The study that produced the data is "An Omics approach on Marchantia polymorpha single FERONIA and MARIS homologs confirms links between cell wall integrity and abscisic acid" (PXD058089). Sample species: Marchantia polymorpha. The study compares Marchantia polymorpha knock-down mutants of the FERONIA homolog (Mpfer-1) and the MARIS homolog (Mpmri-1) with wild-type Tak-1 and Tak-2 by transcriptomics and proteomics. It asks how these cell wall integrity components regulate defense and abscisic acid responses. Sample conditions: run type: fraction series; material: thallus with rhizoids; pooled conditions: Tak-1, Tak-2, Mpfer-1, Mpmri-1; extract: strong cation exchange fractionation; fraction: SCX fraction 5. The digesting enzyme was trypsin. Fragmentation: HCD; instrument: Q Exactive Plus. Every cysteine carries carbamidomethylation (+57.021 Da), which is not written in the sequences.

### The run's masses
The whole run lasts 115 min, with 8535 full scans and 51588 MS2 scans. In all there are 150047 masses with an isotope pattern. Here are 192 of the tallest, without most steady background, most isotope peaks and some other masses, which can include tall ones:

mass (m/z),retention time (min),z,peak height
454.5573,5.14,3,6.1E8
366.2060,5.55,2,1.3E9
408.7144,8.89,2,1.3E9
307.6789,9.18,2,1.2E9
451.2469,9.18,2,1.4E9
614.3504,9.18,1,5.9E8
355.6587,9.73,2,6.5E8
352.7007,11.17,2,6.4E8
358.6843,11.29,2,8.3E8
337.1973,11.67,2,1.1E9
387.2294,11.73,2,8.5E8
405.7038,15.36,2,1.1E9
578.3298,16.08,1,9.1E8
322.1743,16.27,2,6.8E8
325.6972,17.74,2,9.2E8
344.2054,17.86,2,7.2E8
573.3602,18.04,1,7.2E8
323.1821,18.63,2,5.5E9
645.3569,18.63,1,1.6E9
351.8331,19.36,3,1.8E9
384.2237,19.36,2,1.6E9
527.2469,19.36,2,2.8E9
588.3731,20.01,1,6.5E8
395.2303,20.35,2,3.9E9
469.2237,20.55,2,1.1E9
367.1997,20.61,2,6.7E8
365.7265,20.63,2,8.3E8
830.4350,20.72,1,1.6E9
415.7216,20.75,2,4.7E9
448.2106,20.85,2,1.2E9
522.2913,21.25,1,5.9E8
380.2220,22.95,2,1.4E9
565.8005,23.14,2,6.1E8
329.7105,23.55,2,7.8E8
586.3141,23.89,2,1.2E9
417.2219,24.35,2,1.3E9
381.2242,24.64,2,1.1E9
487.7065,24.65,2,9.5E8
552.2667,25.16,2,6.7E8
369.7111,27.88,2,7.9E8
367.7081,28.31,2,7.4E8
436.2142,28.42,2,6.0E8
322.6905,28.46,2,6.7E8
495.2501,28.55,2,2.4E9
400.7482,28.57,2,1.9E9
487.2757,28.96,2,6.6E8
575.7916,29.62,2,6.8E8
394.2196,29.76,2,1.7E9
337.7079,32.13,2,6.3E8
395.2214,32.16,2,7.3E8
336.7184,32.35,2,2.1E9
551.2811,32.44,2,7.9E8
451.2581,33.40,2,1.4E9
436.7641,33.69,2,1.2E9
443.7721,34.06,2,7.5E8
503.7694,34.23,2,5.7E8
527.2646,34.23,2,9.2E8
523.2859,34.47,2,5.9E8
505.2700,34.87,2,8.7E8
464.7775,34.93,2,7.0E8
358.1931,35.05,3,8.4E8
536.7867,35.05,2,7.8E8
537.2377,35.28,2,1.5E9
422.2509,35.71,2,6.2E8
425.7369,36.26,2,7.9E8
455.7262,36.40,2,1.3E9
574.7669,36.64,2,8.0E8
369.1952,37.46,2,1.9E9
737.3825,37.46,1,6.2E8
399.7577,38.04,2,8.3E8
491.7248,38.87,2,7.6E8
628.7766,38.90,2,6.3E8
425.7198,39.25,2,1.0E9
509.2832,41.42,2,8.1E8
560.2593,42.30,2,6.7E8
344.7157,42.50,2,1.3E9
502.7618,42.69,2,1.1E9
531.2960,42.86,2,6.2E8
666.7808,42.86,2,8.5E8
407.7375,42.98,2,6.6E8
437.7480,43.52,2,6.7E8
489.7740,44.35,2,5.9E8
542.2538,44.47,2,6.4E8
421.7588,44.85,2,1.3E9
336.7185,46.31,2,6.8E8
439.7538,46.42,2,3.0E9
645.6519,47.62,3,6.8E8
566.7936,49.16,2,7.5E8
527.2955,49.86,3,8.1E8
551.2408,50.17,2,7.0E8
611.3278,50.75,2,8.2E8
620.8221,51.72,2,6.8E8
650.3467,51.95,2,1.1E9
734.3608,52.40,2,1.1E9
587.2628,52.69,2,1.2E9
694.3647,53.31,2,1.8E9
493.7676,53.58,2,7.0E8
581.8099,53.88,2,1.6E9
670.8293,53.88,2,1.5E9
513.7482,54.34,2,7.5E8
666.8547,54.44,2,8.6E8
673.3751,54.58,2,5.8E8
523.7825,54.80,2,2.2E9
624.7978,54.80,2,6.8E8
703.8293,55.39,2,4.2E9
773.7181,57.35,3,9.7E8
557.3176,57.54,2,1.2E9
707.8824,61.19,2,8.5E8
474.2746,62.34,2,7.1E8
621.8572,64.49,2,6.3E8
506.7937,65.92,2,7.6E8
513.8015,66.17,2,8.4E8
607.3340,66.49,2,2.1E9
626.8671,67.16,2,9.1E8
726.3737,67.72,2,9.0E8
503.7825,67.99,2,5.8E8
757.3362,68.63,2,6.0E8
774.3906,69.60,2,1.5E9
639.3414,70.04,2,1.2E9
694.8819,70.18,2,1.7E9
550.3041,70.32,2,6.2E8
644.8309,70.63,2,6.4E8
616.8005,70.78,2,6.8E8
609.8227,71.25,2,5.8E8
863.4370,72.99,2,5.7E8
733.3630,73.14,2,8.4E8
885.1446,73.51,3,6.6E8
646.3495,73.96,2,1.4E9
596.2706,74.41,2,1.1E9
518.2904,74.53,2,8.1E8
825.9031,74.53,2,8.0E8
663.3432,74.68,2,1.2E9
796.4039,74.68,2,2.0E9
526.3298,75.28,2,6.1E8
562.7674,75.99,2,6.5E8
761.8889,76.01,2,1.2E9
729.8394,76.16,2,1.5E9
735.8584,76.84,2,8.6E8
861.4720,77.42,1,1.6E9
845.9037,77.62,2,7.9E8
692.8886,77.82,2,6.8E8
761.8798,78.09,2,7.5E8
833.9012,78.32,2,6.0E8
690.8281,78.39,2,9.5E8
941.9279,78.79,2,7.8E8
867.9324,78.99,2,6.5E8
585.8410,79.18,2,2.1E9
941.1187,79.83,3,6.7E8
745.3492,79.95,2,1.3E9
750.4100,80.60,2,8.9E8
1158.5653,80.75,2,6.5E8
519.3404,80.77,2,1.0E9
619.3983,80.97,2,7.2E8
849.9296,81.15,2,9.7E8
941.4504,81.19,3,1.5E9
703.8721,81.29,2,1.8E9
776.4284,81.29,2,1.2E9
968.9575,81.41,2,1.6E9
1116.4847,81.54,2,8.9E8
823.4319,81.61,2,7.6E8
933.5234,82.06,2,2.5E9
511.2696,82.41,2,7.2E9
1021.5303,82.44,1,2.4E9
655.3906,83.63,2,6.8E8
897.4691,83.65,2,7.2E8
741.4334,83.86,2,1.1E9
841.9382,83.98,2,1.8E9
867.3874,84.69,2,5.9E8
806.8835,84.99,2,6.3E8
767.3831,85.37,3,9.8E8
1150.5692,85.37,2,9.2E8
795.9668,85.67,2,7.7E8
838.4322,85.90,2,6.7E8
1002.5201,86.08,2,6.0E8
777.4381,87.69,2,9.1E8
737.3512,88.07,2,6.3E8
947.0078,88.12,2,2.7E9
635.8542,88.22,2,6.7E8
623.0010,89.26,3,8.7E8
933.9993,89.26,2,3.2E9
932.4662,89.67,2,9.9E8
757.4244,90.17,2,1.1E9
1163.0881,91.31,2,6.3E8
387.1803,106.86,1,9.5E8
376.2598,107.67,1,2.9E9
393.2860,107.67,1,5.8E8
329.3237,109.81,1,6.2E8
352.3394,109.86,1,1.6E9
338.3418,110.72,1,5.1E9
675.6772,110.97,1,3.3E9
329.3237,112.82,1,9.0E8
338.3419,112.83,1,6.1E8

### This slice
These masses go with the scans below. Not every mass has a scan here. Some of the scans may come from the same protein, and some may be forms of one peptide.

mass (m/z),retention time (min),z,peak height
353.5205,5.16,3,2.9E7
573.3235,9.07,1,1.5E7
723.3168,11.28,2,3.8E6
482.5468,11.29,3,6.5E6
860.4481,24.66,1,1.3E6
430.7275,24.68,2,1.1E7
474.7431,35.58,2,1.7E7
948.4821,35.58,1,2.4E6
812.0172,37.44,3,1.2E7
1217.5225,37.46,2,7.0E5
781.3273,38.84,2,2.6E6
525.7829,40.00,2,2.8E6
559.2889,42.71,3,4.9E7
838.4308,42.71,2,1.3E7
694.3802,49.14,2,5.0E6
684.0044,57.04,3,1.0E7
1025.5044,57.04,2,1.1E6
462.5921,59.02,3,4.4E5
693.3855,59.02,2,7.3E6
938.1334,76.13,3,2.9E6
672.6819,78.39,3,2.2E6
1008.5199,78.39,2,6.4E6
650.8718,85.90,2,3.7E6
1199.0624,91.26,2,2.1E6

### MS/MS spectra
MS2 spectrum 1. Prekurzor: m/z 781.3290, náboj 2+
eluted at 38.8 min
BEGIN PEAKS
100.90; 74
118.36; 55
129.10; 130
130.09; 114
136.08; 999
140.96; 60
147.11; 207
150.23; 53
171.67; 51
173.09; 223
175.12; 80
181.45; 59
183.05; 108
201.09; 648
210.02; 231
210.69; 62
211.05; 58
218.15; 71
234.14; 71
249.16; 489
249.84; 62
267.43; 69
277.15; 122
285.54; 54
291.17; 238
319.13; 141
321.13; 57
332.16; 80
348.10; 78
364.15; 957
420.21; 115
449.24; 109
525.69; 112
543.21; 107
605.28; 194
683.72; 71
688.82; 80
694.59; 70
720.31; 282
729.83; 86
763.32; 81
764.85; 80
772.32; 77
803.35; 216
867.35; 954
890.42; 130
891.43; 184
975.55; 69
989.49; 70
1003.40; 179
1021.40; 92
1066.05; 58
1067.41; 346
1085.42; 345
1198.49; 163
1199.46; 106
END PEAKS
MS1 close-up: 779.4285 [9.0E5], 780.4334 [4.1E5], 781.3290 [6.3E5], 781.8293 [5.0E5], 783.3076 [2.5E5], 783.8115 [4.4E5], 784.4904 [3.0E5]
Fragment ions: no assignments
Peptide: unknown

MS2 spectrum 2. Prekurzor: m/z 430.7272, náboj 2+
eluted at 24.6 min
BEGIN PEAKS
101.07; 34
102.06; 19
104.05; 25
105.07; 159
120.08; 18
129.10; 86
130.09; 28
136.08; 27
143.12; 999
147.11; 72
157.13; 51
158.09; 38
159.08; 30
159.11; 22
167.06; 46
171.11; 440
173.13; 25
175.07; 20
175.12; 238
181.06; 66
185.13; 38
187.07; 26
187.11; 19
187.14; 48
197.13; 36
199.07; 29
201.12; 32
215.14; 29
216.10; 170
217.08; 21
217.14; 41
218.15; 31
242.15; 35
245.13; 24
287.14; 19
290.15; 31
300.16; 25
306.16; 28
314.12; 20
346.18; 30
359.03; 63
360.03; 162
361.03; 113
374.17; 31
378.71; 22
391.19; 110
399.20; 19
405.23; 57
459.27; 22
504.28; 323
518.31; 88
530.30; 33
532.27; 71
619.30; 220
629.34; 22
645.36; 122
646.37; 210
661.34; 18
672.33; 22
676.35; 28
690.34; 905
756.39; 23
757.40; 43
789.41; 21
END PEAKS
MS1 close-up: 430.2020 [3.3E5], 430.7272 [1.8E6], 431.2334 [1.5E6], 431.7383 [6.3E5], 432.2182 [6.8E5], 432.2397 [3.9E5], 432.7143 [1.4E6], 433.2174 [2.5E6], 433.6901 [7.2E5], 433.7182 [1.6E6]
Fragment ions: 175.12 (y1), 391.19 (y3), 504.28 (y4), 619.30 (y5), 690.34 (y6), 789.41 (y7), 171.11 (b2), 242.15 (b3), 158.09 (y1-NH3), 287.14 (y2-NH3), 374.17 (y3-NH3), 672.33 (y6-H2O), 143.12 (a2), 159.08 (int AD-CO), 173.13 (int IS-CO), 187.07 (int AD), 199.07 (int SE-H2O), 201.12 (int IS), 217.08 (int SE), 300.16 (int ADI), 102.06 (Imm-E)
Peptide: AVADISER
P(correct): 0.99
Alternatives: none close
Protein: ATP-dependent (S)-NAD(P)H-hydrate dehydratase (AXG93_3296s1040, A0A176WLT7)

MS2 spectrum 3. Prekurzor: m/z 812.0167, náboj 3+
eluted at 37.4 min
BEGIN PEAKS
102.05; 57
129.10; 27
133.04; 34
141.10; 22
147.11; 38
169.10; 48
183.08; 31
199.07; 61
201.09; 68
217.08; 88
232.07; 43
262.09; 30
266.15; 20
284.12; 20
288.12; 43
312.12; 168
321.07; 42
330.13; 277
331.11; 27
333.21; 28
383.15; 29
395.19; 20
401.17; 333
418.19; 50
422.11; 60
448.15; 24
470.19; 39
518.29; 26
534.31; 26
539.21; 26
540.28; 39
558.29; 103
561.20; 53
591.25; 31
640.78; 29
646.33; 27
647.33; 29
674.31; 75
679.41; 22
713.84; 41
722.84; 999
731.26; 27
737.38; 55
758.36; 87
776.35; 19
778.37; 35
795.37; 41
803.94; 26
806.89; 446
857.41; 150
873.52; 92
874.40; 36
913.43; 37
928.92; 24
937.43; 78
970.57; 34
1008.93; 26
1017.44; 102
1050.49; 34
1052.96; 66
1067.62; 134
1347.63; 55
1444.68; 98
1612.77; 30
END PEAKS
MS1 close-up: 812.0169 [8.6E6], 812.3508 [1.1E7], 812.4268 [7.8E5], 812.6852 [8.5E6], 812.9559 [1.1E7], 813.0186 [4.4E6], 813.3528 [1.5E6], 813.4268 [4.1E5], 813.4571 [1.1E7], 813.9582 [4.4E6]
Fragment ions: 147.11 (y1), 333.21 (y3), 518.29 (y5), 647.33 (y6), 913.43 (y8), 1050.49 (y9), 1347.63 (y12), 674.31 (y12 2+), 1444.68 (y13), 722.84 (y13 2+), 758.36 (y14 2+), 1612.77 (y15), 806.89 (y15 2+), 857.41 (y16 2+), 937.43 (y17 2+), 1017.44 (y18 2+), 1052.96 (y19 2+), 201.09 (b2), 330.13 (b3), 401.17 (b4), 561.20 (b5), 129.10 (y1-H2O), 713.84 (y13-H2O 2+), 928.92 (y17-NH3 2+), 1008.93 (y18-NH3 2+), 183.08 (b2-H2O), 312.12 (b3-H2O), 383.15 (b4-H2O), 141.10 (int PA-CO), 169.10 (int PA), 199.07 (int SE-H2O), 217.08 (int SE), 232.07 (int AC), 262.09 (int CT), 266.15 (int PAP), 288.12 (int SEA), 321.07 (int CC), 395.19 (int PPAE), 422.11 (int CCT), 448.15 (int SEAC), 102.05 (Imm-E), 133.04 (Imm-C(cam))
Peptide: [Acetyl]-ASEACCTPAPPAEHHEEGQSVK
P(correct): 0.99
Alternatives: none close
Protein: Dienelactone hydrolase domain-containing protein (AXG93_2278s1660, A0A176WIF6)
Apparently also in the isolation window: KQEATPPPPPPPVAAK (2+), giving 558.29 (b5), 873.52 (y9), 970.57 (y10), 1067.62 (y11)

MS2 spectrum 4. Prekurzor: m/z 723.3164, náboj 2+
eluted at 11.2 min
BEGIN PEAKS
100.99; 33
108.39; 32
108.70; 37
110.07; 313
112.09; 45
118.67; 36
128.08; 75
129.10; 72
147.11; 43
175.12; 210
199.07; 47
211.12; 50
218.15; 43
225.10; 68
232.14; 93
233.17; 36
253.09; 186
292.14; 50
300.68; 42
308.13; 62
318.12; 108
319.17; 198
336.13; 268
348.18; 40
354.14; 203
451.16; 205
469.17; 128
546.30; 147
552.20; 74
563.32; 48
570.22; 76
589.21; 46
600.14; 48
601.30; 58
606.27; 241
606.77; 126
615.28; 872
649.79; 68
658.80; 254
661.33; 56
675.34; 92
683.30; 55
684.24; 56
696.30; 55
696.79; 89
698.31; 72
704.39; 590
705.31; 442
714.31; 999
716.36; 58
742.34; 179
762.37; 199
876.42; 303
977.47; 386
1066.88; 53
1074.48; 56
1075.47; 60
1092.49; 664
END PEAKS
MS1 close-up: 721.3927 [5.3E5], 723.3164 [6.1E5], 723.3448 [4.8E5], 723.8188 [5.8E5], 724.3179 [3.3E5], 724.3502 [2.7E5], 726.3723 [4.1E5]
Fragment ions: 175.12 (y1), 232.14 (y2), 319.17 (y3), 546.30 (y5), 675.34 (y6), 762.37 (y7), 876.42 (y8), 977.47 (y9), 1092.49 (y10), 615.28 (y11 2+), 658.80 (y12 2+), 354.14 (b3), 469.17 (b4), 570.22 (b5), 1074.48 (y10-H2O), 1075.47 (y10-NH3), 606.27 (y11-H2O 2+), 606.77 (y11-NH3 2+), 649.79 (y12-H2O 2+), 199.07 (b2-H2O), 336.13 (b3-H2O), 451.16 (b4-H2O), 552.20 (b5-H2O), 714.31 (precursor-H2O 2+), 225.10 (int SH), 253.09 (int HD), 110.07 (Imm-H), 112.09 (Imm-R-NH3)
Peptide: ESHDTNSENLSGR
P(correct): 0.99
Alternatives: none close
Protein: ATP-dependent (S)-NAD(P)H-hydrate dehydratase (AXG93_3296s1040, A0A176WLT7)

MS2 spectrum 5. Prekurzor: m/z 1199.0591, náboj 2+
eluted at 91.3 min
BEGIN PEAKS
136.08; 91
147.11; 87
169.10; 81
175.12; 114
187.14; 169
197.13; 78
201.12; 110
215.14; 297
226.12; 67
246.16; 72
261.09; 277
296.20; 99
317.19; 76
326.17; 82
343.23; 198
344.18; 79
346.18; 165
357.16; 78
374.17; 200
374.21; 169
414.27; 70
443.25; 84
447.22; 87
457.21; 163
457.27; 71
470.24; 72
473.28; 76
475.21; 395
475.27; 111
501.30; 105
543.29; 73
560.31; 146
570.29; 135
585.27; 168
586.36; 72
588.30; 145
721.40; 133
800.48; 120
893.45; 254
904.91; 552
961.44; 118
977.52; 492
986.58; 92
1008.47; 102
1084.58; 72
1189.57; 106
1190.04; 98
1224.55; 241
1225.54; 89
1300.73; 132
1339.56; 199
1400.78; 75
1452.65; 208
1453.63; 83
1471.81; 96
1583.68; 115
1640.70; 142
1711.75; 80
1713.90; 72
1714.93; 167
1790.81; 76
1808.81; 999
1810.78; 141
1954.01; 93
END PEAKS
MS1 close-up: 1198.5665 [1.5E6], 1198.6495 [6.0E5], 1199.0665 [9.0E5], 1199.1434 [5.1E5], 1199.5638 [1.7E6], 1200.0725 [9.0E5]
Fragment ions: 175.12 (y1), 246.16 (y2), 317.19 (y3), 721.40 (y7), 893.45 (y9), 1008.47 (y10), 1224.55 (y12), 1339.56 (y13), 1452.65 (y14), 1583.68 (y15), 1640.70 (y16), 1711.75 (y17), 1808.81 (y18), 904.91 (y18 2+), 961.44 (y19 2+), 215.14 (b2), 346.18 (b3), 588.30 (b5), 1790.81 (y18-H2O), 197.13 (b2-H2O), 457.21 (b4-H2O), 570.29 (b5-H2O), 187.14 (a2), 560.31 (a5), 1190.04 (precursor-NH3 2+), 169.10 (int PA), 226.12 (int PAG), 261.09 (int ME), 357.16 (int PAGM), 374.17 (int LME), 470.24 (int PAGML), 585.27 (int PAGMLD)
Peptide: TLMELPAGMLDSEDGDFVGTAAR picked at isotope +1
P(correct): 0.98
Alternatives: none close
Protein: Nudix hydrolase domain-containing protein (Mp_5g10980, A0AAF6BH45)

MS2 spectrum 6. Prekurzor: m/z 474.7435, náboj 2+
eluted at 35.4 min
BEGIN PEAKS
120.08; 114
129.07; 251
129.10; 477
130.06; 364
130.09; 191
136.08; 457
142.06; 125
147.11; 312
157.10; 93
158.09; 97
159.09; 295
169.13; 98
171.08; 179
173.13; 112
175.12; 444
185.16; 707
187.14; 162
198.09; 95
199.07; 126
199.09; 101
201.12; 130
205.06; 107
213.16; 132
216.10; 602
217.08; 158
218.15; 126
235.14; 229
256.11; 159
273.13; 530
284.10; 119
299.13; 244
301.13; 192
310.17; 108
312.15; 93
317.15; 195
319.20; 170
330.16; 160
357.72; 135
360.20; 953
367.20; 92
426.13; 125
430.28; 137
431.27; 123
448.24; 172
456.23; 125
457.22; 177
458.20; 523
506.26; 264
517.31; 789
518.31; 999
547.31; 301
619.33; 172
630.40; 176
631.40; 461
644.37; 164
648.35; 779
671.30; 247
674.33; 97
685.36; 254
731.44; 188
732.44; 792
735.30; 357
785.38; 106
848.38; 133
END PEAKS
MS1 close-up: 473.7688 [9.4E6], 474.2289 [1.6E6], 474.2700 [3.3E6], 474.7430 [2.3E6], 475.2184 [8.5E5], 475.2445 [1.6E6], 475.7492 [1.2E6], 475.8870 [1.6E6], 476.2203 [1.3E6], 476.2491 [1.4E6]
Fragment ions: 147.11 (y1), 218.15 (y2), 319.20 (y3), 448.24 (y4), 547.31 (y5), 648.35 (y6), 301.13 (b2), 129.10 (y1-H2O), 130.09 (y1-NH3), 201.12 (y2-NH3), 284.10 (b2-NH3), 273.13 (a2), 159.09 (Imm-W)
Peptide: NWTVETAK
P(correct): 0.99
Alternatives: none close
Protein: acylphosphatase (AXG93_424s1020, A0A176WBP9)
Apparently also in the isolation window: TNTISAIAR (2+), giving 175.12 (y1), 216.10 (b2), 317.15 (b3), 430.28 (y4), 517.31 (y5), 731.44 (y7)

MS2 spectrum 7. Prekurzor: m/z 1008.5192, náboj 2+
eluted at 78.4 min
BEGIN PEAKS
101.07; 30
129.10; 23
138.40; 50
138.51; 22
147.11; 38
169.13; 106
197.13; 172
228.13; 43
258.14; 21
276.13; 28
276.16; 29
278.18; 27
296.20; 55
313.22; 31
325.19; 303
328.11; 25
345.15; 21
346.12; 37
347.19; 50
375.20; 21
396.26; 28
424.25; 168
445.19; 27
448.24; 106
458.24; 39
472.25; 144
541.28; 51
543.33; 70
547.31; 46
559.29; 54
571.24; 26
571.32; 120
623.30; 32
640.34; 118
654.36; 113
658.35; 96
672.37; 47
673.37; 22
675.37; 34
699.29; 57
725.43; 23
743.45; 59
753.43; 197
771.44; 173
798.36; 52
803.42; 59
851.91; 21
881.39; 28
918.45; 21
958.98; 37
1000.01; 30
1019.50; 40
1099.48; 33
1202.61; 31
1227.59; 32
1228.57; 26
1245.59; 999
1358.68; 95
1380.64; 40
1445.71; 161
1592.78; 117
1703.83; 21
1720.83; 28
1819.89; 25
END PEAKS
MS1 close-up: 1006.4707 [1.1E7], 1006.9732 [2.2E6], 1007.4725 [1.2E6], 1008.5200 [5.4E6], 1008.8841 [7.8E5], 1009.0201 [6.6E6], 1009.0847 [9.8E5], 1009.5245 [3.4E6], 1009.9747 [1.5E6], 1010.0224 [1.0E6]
Fragment ions: 147.11 (y1), 347.19 (y3), 448.24 (y4), 547.31 (y5), 675.37 (y6), 803.42 (y7), 918.45 (y8), 1019.50 (y9), 1245.59 (y11), 623.30 (y11 2+), 1358.68 (y12), 1445.71 (y13), 1592.78 (y14), 1720.83 (y15), 1819.89 (y16), 958.98 (y17 2+), 197.13 (b2), 296.20 (b3), 424.25 (b4), 571.32 (b5), 658.35 (b6), 771.44 (b7), 129.10 (y1-H2O), 258.14 (y2-H2O), 1227.59 (y11-H2O), 1228.57 (y11-NH3), 851.91 (y15-H2O 2+), 278.18 (b3-H2O), 640.34 (b6-H2O), 753.43 (b7-H2O), 169.13 (a2), 396.26 (a4), 543.33 (a5), 743.45 (a7), 1000.01 (precursor-NH3 2+), 228.13 (int VQ), 276.13 (int QF), 325.19 (int PVQ), 328.11 (int ETD-H2O), 346.12 (int ETD), 375.20 (int VQF), 472.25 (int PVQF), 559.29 (int PVQFS), 571.24 (int PETDQ), 672.37 (int PVQFSI), 699.29 (int PETDQQ), 101.07 (Imm-Q)
Peptide: VPVQFSIPETDQQVTAEK
P(correct): 0.99
Alternatives: none close
Protein: Dienelactone hydrolase domain-containing protein (AXG93_2278s1660, A0A176WIF6)

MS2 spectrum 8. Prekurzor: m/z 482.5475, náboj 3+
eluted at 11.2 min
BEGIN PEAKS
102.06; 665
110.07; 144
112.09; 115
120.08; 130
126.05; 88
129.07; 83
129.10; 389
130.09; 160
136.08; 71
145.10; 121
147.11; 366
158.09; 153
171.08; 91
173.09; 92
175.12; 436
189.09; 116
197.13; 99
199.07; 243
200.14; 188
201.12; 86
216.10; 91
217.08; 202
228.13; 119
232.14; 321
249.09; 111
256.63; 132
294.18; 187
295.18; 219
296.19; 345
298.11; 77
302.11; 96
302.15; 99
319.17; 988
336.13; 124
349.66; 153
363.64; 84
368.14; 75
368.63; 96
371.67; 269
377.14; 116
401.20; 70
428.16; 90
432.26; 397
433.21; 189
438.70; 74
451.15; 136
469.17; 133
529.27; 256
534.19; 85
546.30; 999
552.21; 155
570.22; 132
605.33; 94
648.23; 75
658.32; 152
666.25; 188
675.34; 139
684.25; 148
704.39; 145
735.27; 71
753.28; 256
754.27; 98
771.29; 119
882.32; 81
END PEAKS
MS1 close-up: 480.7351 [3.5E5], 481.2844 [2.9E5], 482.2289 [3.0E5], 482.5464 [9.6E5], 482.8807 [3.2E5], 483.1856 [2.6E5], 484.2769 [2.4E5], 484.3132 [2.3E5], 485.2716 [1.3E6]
The same neutral mass as scan 4, at another charge and at about the same time. The peaks in common include scan 4's b4, b5, y1, y2, y3, y5 and y6.
Fragment ions: 175.12 (y1), 232.14 (y2), 319.17 (y3), 432.26 (y4), 546.30 (y5), 675.34 (y6), 217.08 (b2), 469.17 (b4), 570.22 (b5), 684.25 (b6), 771.29 (b7), 158.09 (y1-NH3), 302.15 (y3-NH3), 529.27 (y5-NH3), 658.32 (y6-NH3), 199.07 (b2-H2O), 336.13 (b3-H2O), 451.15 (b4-H2O), 552.21 (b5-H2O), 666.25 (b6-H2O), 753.28 (b7-H2O), 377.14 (b7-H2O 2+), 882.32 (b8-H2O), 102.06 (a1), 189.09 (a2), 200.14 (int NL-CO), 201.12 (int LS), 216.10 (int TN), 228.13 (int NL), 110.07 (Imm-H), 112.09 (Imm-R-NH3)
Peptide: ESHDTNSENLSGR
P(correct): 0.99
Alternatives: none close
Protein: ATP-dependent (S)-NAD(P)H-hydrate dehydratase (AXG93_3296s1040, A0A176WLT7)

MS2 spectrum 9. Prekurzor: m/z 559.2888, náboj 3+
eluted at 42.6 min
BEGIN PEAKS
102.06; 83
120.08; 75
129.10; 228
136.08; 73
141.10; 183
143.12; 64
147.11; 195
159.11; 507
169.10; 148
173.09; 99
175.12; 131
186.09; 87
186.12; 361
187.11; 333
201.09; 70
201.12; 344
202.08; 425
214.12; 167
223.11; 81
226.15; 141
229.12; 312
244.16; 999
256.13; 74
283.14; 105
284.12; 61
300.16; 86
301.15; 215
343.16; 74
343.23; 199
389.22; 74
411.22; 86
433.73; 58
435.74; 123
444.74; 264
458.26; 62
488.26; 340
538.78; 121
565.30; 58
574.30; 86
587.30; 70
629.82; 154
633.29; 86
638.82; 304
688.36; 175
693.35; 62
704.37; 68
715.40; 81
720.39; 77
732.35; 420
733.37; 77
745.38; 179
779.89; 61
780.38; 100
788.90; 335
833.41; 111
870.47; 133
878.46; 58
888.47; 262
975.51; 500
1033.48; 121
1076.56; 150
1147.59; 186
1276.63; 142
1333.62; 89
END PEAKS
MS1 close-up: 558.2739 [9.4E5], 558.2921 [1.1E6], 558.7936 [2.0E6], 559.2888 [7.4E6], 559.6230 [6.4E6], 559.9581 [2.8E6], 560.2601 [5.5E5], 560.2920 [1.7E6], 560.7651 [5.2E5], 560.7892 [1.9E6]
Fragment ions: 147.11 (y1), 244.16 (y2), 343.23 (y3), 458.26 (y4), 587.30 (y5), 715.40 (y6), 878.46 (y7), 975.51 (y8), 488.26 (y8 2+), 1076.56 (y9), 538.78 (y9 2+), 1147.59 (y10), 574.30 (y10 2+), 1276.63 (y11), 638.82 (y11 2+), 688.36 (y12 2+), 745.38 (y13 2+), 788.90 (y14 2+), 187.11 (b2), 301.15 (b3), 1333.62 (b12), 129.10 (y1-H2O), 226.15 (y2-H2O), 565.30 (y10-H2O 2+), 629.82 (y11-H2O 2+), 779.89 (y14-H2O 2+), 169.10 (b2-H2O), 283.14 (b3-H2O), 284.12 (b3-NH3), 780.38 (b8-H2O), 159.11 (a2), 173.09 (int AT), 186.12 (int NV-CO), 201.09 (int EA), 201.12 (int VE-CO), 202.08 (int SN), 214.12 (int NV), 229.12 (int VE), 300.16 (int VEA), 343.16 (int NVE), 389.22 (int PYK), 633.29 (int PYKED), 732.35 (int PYKEDV), 102.06 (Imm-E), 136.08 (Imm-Y)
Peptide: VSNVEATPYKEDVPK
P(correct): 0.99
Alternatives: none close
Protein: acylphosphatase (AXG93_424s1020, A0A176WBP9)

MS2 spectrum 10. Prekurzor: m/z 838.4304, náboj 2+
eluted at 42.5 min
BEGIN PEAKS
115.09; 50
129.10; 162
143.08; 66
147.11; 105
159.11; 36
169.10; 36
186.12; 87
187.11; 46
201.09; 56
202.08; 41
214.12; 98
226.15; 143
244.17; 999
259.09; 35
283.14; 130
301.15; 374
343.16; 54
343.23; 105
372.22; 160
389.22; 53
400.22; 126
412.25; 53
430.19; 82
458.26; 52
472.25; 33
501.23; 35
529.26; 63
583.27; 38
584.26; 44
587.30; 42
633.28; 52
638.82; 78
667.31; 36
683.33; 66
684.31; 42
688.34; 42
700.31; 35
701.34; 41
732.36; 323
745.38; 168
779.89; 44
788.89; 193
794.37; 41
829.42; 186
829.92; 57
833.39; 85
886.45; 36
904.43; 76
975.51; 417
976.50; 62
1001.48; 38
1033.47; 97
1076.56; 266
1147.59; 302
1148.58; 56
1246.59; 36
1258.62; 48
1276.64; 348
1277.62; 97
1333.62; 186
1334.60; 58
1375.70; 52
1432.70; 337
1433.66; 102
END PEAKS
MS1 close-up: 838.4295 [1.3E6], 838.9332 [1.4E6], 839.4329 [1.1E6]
Same neutral mass as scan 9, in a different charge state and at about the same time. Recurring here: scan 9's y8, y9, y10, y11, y11 2+, y12 2+, y13 2+ and y14 2+.
Fragment ions: 147.11 (y1), 244.17 (y2), 343.23 (y3), 458.26 (y4), 587.30 (y5), 975.51 (y8), 1076.56 (y9), 1147.59 (y10), 1276.64 (y11), 638.82 (y11 2+), 1375.70 (y12), 688.34 (y12 2+), 745.38 (y13 2+), 788.89 (y14 2+), 187.11 (b2), 301.15 (b3), 400.22 (b4), 529.26 (b5), 701.34 (b7), 1333.62 (b12), 667.31 (b12 2+), 1432.70 (b13), 129.10 (y1-H2O), 226.15 (y2-H2O), 1258.62 (y11-H2O), 779.89 (y14-H2O 2+), 169.10 (b2-H2O), 283.14 (b3-H2O), 583.27 (b6-NH3), 683.33 (b7-H2O), 684.31 (b7-NH3), 159.11 (a2), 372.22 (a4), 829.42 (precursor-H2O 2+), 829.92 (precursor-NH3 2+), 186.12 (int NV-CO), 201.09 (int EA), 202.08 (int SN), 214.12 (int NV), 343.16 (int NVE), 389.22 (int PYK), 430.19 (int SNVE), 633.28 (int PYKED), 732.36 (int PYKEDV)
Peptide: VSNVEATPYKEDVPK
P(correct): 0.99
Alternatives: none close
Protein: acylphosphatase (AXG93_424s1020, A0A176WBP9)

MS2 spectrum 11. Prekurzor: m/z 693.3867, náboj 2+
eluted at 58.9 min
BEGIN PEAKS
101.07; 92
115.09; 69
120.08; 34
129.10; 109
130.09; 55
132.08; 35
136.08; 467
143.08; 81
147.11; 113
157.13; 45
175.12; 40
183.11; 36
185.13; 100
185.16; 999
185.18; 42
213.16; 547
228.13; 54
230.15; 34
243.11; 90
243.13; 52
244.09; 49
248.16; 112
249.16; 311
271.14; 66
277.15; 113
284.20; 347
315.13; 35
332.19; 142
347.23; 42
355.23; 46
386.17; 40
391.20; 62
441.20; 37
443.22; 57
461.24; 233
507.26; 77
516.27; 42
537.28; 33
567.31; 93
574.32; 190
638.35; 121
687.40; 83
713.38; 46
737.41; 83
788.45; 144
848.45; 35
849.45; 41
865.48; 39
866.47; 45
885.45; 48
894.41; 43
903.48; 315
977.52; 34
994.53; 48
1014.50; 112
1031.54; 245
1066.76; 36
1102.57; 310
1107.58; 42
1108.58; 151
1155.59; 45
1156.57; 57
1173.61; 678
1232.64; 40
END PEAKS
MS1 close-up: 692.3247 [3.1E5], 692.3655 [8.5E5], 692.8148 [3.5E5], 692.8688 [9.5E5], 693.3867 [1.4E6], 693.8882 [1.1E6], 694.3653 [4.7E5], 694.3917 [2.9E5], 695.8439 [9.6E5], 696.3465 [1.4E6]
Fragment ions: 147.11 (y1), 332.19 (y3), 461.24 (y4), 574.32 (y5), 687.40 (y6), 788.45 (y7), 903.48 (y8), 1031.54 (y9), 516.27 (y9 2+), 1102.57 (y10), 1173.61 (y11), 213.16 (b2), 284.20 (b3), 355.23 (b4), 129.10 (y1-H2O), 130.09 (y1-NH3), 443.22 (y4-H2O), 885.45 (y8-H2O), 1014.50 (y9-NH3), 507.26 (y9-H2O 2+), 1155.59 (y11-H2O), 1156.57 (y11-NH3), 185.16 (a2), 115.09 (int AA-CO), 143.08 (int AA), 157.13 (int IA-CO), 185.13 (int IA), 243.13 (int IE), 244.09 (int QD), 271.14 (int AAQ), 315.13 (int AQD), 386.17 (int AAQD), 101.07 (Imm-Q)
Peptide: VIAAQDTLIENAK
P(correct): 0.99
Alternatives: none close
Protein: Adaptor AP-1 19 kDa protein (AXG93_1712s1030, A0A176W0E6)

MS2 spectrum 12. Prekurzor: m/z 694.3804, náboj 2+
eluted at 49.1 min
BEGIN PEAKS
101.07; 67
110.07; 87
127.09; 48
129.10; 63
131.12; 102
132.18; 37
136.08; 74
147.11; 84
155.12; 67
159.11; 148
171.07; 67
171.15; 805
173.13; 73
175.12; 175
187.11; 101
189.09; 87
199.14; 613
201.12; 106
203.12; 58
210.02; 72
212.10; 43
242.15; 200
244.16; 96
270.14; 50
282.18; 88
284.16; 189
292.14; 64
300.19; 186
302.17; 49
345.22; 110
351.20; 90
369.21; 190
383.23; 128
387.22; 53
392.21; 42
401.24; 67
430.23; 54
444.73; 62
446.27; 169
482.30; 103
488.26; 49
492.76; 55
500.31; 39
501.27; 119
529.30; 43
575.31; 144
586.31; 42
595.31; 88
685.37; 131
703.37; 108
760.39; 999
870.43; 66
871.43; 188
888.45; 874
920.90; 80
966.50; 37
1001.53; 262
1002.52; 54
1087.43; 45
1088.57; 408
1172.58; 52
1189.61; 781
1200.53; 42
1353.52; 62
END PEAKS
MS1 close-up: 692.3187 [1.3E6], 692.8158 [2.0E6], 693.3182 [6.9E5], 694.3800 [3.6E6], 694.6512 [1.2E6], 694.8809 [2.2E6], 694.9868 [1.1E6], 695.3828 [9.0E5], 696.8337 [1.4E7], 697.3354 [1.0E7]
Fragment ions: 175.12 (y1), 345.22 (y3), 446.27 (y4), 575.31 (y5), 703.37 (y6), 760.39 (y7), 888.45 (y8), 444.73 (y8 2+), 1001.53 (y9), 501.27 (y9 2+), 1088.57 (y10), 1189.61 (y11), 595.31 (y11 2+), 199.14 (b2), 300.19 (b3), 387.22 (b4), 500.31 (b5), 871.43 (y8-NH3), 492.76 (y9-NH3 2+), 1172.58 (y11-NH3), 586.31 (y11-H2O 2+), 282.18 (b3-H2O), 369.21 (b4-H2O), 482.30 (b5-H2O), 171.15 (a2), 171.07 (int TS-H2O), 173.13 (int VT-CO), 189.09 (int TS), 201.12 (int VT), 242.15 (int LQ), 284.16 (int TSL-H2O), 302.17 (int TSL), 401.24 (int VTSL), 430.23 (int TSLQ), 101.07 (Imm-Q)
Peptide: VVTSLQGQETGLR
P(correct): 0.99
Alternatives: none close
Protein: Nudix hydrolase domain-containing protein (Mp_5g10980, A0AAF6BH45)

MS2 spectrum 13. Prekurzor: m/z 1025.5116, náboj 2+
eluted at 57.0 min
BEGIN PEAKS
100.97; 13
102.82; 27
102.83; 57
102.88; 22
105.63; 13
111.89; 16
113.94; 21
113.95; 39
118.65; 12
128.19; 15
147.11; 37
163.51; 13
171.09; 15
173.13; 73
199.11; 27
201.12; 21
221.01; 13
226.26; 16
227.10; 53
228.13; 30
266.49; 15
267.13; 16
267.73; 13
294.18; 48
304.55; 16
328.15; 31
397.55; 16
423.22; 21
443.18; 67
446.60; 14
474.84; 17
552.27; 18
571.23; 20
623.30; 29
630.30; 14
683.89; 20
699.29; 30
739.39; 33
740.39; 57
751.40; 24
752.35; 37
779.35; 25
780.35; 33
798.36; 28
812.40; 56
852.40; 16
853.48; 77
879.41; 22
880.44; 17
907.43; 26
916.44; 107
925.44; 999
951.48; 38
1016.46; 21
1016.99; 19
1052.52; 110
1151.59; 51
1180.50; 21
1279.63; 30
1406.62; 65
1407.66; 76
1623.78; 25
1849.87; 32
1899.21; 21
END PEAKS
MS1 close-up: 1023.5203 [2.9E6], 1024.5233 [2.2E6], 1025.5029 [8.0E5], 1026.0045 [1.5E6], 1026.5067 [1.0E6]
Fragment ions: 147.11 (y1), 294.18 (y2), 423.22 (y3), 552.27 (y4), 623.30 (y5), 751.40 (y6), 880.44 (y7), 951.48 (y8), 1052.52 (y9), 1151.59 (y10), 1623.78 (y14), 812.40 (y14 2+), 1849.87 (y16), 925.44 (y16 2+), 201.12 (b2), 916.44 (y16-H2O 2+), 173.13 (a2), 1016.99 (precursor-NH3 2+), 199.11 (int PE-CO), 227.10 (int PE), 228.13 (int QV), 328.15 (int PET), 443.18 (int PETD), 571.23 (int PETDQ), 699.29 (int PETDQQ)
Peptide: SIPETDQQVTAEKAEEFK
P(correct): 0.90
Alternatives: none close
Protein: Dienelactone hydrolase domain-containing protein (AXG93_2278s1660, A0A176WIF6)

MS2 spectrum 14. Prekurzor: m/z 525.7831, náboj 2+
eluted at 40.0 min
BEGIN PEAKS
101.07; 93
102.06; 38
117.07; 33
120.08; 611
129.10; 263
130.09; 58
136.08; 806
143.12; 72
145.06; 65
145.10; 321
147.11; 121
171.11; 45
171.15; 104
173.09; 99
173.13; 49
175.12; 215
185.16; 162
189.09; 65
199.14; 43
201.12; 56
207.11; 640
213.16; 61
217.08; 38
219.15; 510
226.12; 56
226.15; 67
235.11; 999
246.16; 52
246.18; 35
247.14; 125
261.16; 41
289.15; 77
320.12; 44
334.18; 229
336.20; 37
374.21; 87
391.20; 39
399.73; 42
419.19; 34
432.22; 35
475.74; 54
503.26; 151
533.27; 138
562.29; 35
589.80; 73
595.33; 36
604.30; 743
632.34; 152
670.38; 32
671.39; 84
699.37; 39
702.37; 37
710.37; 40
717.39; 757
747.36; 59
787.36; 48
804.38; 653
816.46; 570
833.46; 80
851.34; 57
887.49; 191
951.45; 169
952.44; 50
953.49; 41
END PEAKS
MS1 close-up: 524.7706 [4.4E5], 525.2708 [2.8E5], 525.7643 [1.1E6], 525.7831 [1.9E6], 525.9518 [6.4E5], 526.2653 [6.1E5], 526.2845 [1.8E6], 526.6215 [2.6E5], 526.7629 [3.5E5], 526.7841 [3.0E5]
Fragment ions: 175.12 (y1), 246.16 (y2), 374.21 (y3), 503.26 (y4), 604.30 (y5), 717.39 (y6), 816.46 (y7), 887.49 (y8), 235.11 (b2), 334.18 (b3), 699.37 (y6-H2O), 399.73 (y7-H2O 2+), 207.11 (a2), 143.12 (int AV-CO), 171.11 (int AV), 185.16 (int VL-CO), 213.16 (int VL), 101.07 (Imm-Q), 102.06 (Imm-E), 136.08 (Imm-Y)
Peptide: YAVLTEQAR
P(correct): 0.99
Alternatives: none close
Protein: Nudix hydrolase domain-containing protein (Mp_5g10980, A0AAF6BH45)

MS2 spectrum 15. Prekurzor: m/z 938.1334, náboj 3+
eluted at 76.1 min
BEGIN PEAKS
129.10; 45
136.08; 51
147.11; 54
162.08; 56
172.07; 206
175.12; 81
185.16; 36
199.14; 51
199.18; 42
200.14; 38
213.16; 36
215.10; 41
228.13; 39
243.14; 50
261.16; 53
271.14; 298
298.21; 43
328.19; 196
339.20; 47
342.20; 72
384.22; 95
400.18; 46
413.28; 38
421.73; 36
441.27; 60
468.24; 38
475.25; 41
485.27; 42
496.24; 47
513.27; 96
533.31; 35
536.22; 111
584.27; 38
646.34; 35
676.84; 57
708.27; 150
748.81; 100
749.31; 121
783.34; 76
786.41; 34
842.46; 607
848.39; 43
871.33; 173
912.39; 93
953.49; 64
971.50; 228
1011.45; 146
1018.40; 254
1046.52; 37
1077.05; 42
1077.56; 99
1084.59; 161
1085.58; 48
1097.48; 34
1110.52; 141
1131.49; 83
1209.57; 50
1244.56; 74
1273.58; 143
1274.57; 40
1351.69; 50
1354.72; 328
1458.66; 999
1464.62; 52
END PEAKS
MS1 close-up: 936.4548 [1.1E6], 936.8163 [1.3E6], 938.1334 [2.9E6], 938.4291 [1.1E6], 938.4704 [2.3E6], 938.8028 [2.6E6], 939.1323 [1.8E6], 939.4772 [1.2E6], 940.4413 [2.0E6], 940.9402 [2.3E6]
Fragment ions: no assignments
Peptide: no confident match
Some peaks fit a peptide that may have been co-isolated: SAENSLYVVEGM[Oxidation]QFER (2+), giving 175.12 (y1), 783.34 (y6), 912.39 (y7), 1011.45 (y8), 1110.52 (y9), 1273.58 (y10)

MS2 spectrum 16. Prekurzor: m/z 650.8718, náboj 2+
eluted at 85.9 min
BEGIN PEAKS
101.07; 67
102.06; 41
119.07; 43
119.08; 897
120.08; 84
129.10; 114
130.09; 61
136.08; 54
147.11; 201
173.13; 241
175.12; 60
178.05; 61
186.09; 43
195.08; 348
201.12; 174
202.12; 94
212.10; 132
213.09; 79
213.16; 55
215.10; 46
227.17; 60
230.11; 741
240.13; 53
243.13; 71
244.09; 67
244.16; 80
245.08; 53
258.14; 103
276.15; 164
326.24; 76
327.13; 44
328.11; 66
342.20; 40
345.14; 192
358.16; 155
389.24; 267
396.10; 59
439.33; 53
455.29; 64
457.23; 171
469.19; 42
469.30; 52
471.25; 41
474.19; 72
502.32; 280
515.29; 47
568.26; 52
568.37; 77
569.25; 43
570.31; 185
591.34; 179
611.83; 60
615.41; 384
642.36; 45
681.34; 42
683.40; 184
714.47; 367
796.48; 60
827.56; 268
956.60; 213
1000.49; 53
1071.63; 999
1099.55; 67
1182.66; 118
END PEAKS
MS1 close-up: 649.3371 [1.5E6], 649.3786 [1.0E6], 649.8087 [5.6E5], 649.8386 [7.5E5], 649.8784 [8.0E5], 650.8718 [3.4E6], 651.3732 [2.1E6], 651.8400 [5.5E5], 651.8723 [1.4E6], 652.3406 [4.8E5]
Fragment ions: 147.11 (y1), 276.15 (y2), 389.24 (y3), 502.32 (y4), 615.41 (y5), 714.47 (y6), 827.56 (y7), 956.60 (y8), 1071.63 (y9), 230.11 (b2), 345.14 (b3), 474.19 (b4), 129.10 (y1-H2O), 130.09 (y1-NH3), 258.14 (y2-H2O), 1182.66 (y10-NH3), 591.34 (y10-H2O 2+), 212.10 (b2-H2O), 213.09 (b2-NH3), 327.13 (b3-H2O), 328.11 (b3-NH3), 569.25 (b5-H2O), 202.12 (a2), 642.36 (precursor-NH3 2+), 213.16 (int LV), 227.17 (int LL), 243.13 (int EL), 244.09 (int QD), 245.08 (int DE), 326.24 (int LVL), 342.20 (int ELV), 358.16 (int DEL), 439.33 (int LVLL), 455.29 (int ELVL), 457.23 (int DELV), 469.30 (int LLLE), 101.07 (Imm-Q), 102.06 (Imm-E)
Peptide: TQDELVLLLEK
P(correct): 0.99
Alternatives: none close
Protein: ferroxidase (AXG93_411s1030, A0A176VGH6)

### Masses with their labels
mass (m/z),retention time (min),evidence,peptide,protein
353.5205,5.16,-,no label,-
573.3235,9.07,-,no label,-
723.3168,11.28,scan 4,ESHDTNSENLSGR,ATP-dependent (S)-NAD(P)H-hydrate dehydratase (A0A176WLT7)
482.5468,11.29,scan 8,ESHDTNSENLSGR,ATP-dependent (S)-NAD(P)H-hydrate dehydratase (A0A176WLT7)
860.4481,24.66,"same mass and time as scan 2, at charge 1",AVADISER,ATP-dependent (S)-NAD(P)H-hydrate dehydratase (A0A176WLT7)
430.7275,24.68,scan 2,AVADISER,ATP-dependent (S)-NAD(P)H-hydrate dehydratase (A0A176WLT7)
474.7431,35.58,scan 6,NWTVETAK,acylphosphatase (A0A176WBP9)
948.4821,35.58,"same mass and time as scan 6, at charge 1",NWTVETAK,acylphosphatase (A0A176WBP9)
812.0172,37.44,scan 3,[Acetyl]-ASEACCTPAPPAEHHEEGQSVK,Dienelactone hydrolase domain-containing protein (A0A176WIF6)
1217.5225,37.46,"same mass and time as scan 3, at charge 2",[Acetyl]-ASEACCTPAPPAEHHEEGQSVK,Dienelactone hydrolase domain-containing protein (A0A176WIF6)
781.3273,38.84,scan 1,no label,-
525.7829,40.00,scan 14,YAVLTEQAR,Nudix hydrolase domain-containing protein (A0AAF6BH45)
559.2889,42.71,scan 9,VSNVEATPYKEDVPK,acylphosphatase (A0A176WBP9)
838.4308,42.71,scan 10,VSNVEATPYKEDVPK,acylphosphatase (A0A176WBP9)
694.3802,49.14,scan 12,VVTSLQGQETGLR,Nudix hydrolase domain-containing protein (A0AAF6BH45)
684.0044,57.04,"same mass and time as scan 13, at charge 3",SIPETDQQVTAEKAEEFK,Dienelactone hydrolase domain-containing protein (A0A176WIF6)
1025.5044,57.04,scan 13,SIPETDQQVTAEKAEEFK,Dienelactone hydrolase domain-containing protein (A0A176WIF6)
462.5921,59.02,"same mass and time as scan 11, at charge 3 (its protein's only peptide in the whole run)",VIAAQDTLIENAK,Adaptor AP-1 19 kDa protein (A0A176W0E6) (rests on one peptide)
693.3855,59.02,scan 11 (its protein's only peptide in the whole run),VIAAQDTLIENAK,Adaptor AP-1 19 kDa protein (A0A176W0E6) (rests on one peptide)
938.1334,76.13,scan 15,no label,-
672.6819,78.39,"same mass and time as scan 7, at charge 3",VPVQFSIPETDQQVTAEK,Dienelactone hydrolase domain-containing protein (A0A176WIF6)
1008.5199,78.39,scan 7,VPVQFSIPETDQQVTAEK,Dienelactone hydrolase domain-containing protein (A0A176WIF6)
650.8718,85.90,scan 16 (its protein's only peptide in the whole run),TQDELVLLLEK,ferroxidase (A0A176VGH6) (rests on one peptide)
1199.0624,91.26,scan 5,TLMELPAGMLDSEDGDFVGTAAR picked at isotope +1,Nudix hydrolase domain-containing protein (A0AAF6BH45)

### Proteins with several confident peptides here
- Scans 2, 4 and 8: 2 peptides of ATP-dependent (S)-NAD(P)H-hydrate dehydratase (AXG93_3296s1040, A0A176WLT7). These scans cover residues 252-264 and 436-443 of its 616 residues.
- Scans 3, 7 and 13: 3 peptides of Dienelactone hydrolase domain-containing protein (AXG93_2278s1660, A0A176WIF6). These scans cover residues 2-23 and 180-202 of its 257 residues.
- Scans 5, 12 and 14: 3 peptides of Nudix hydrolase domain-containing protein (Mp_5g10980, A0AAF6BH45). These scans cover residues 204-212, 218-240 and 294-306 of its 359 residues.
- Scans 6, 9 and 10: 2 peptides of acylphosphatase (AXG93_424s1020, A0A176WBP9). These scans cover residues 122-129 and 172-186 of its 195 residues.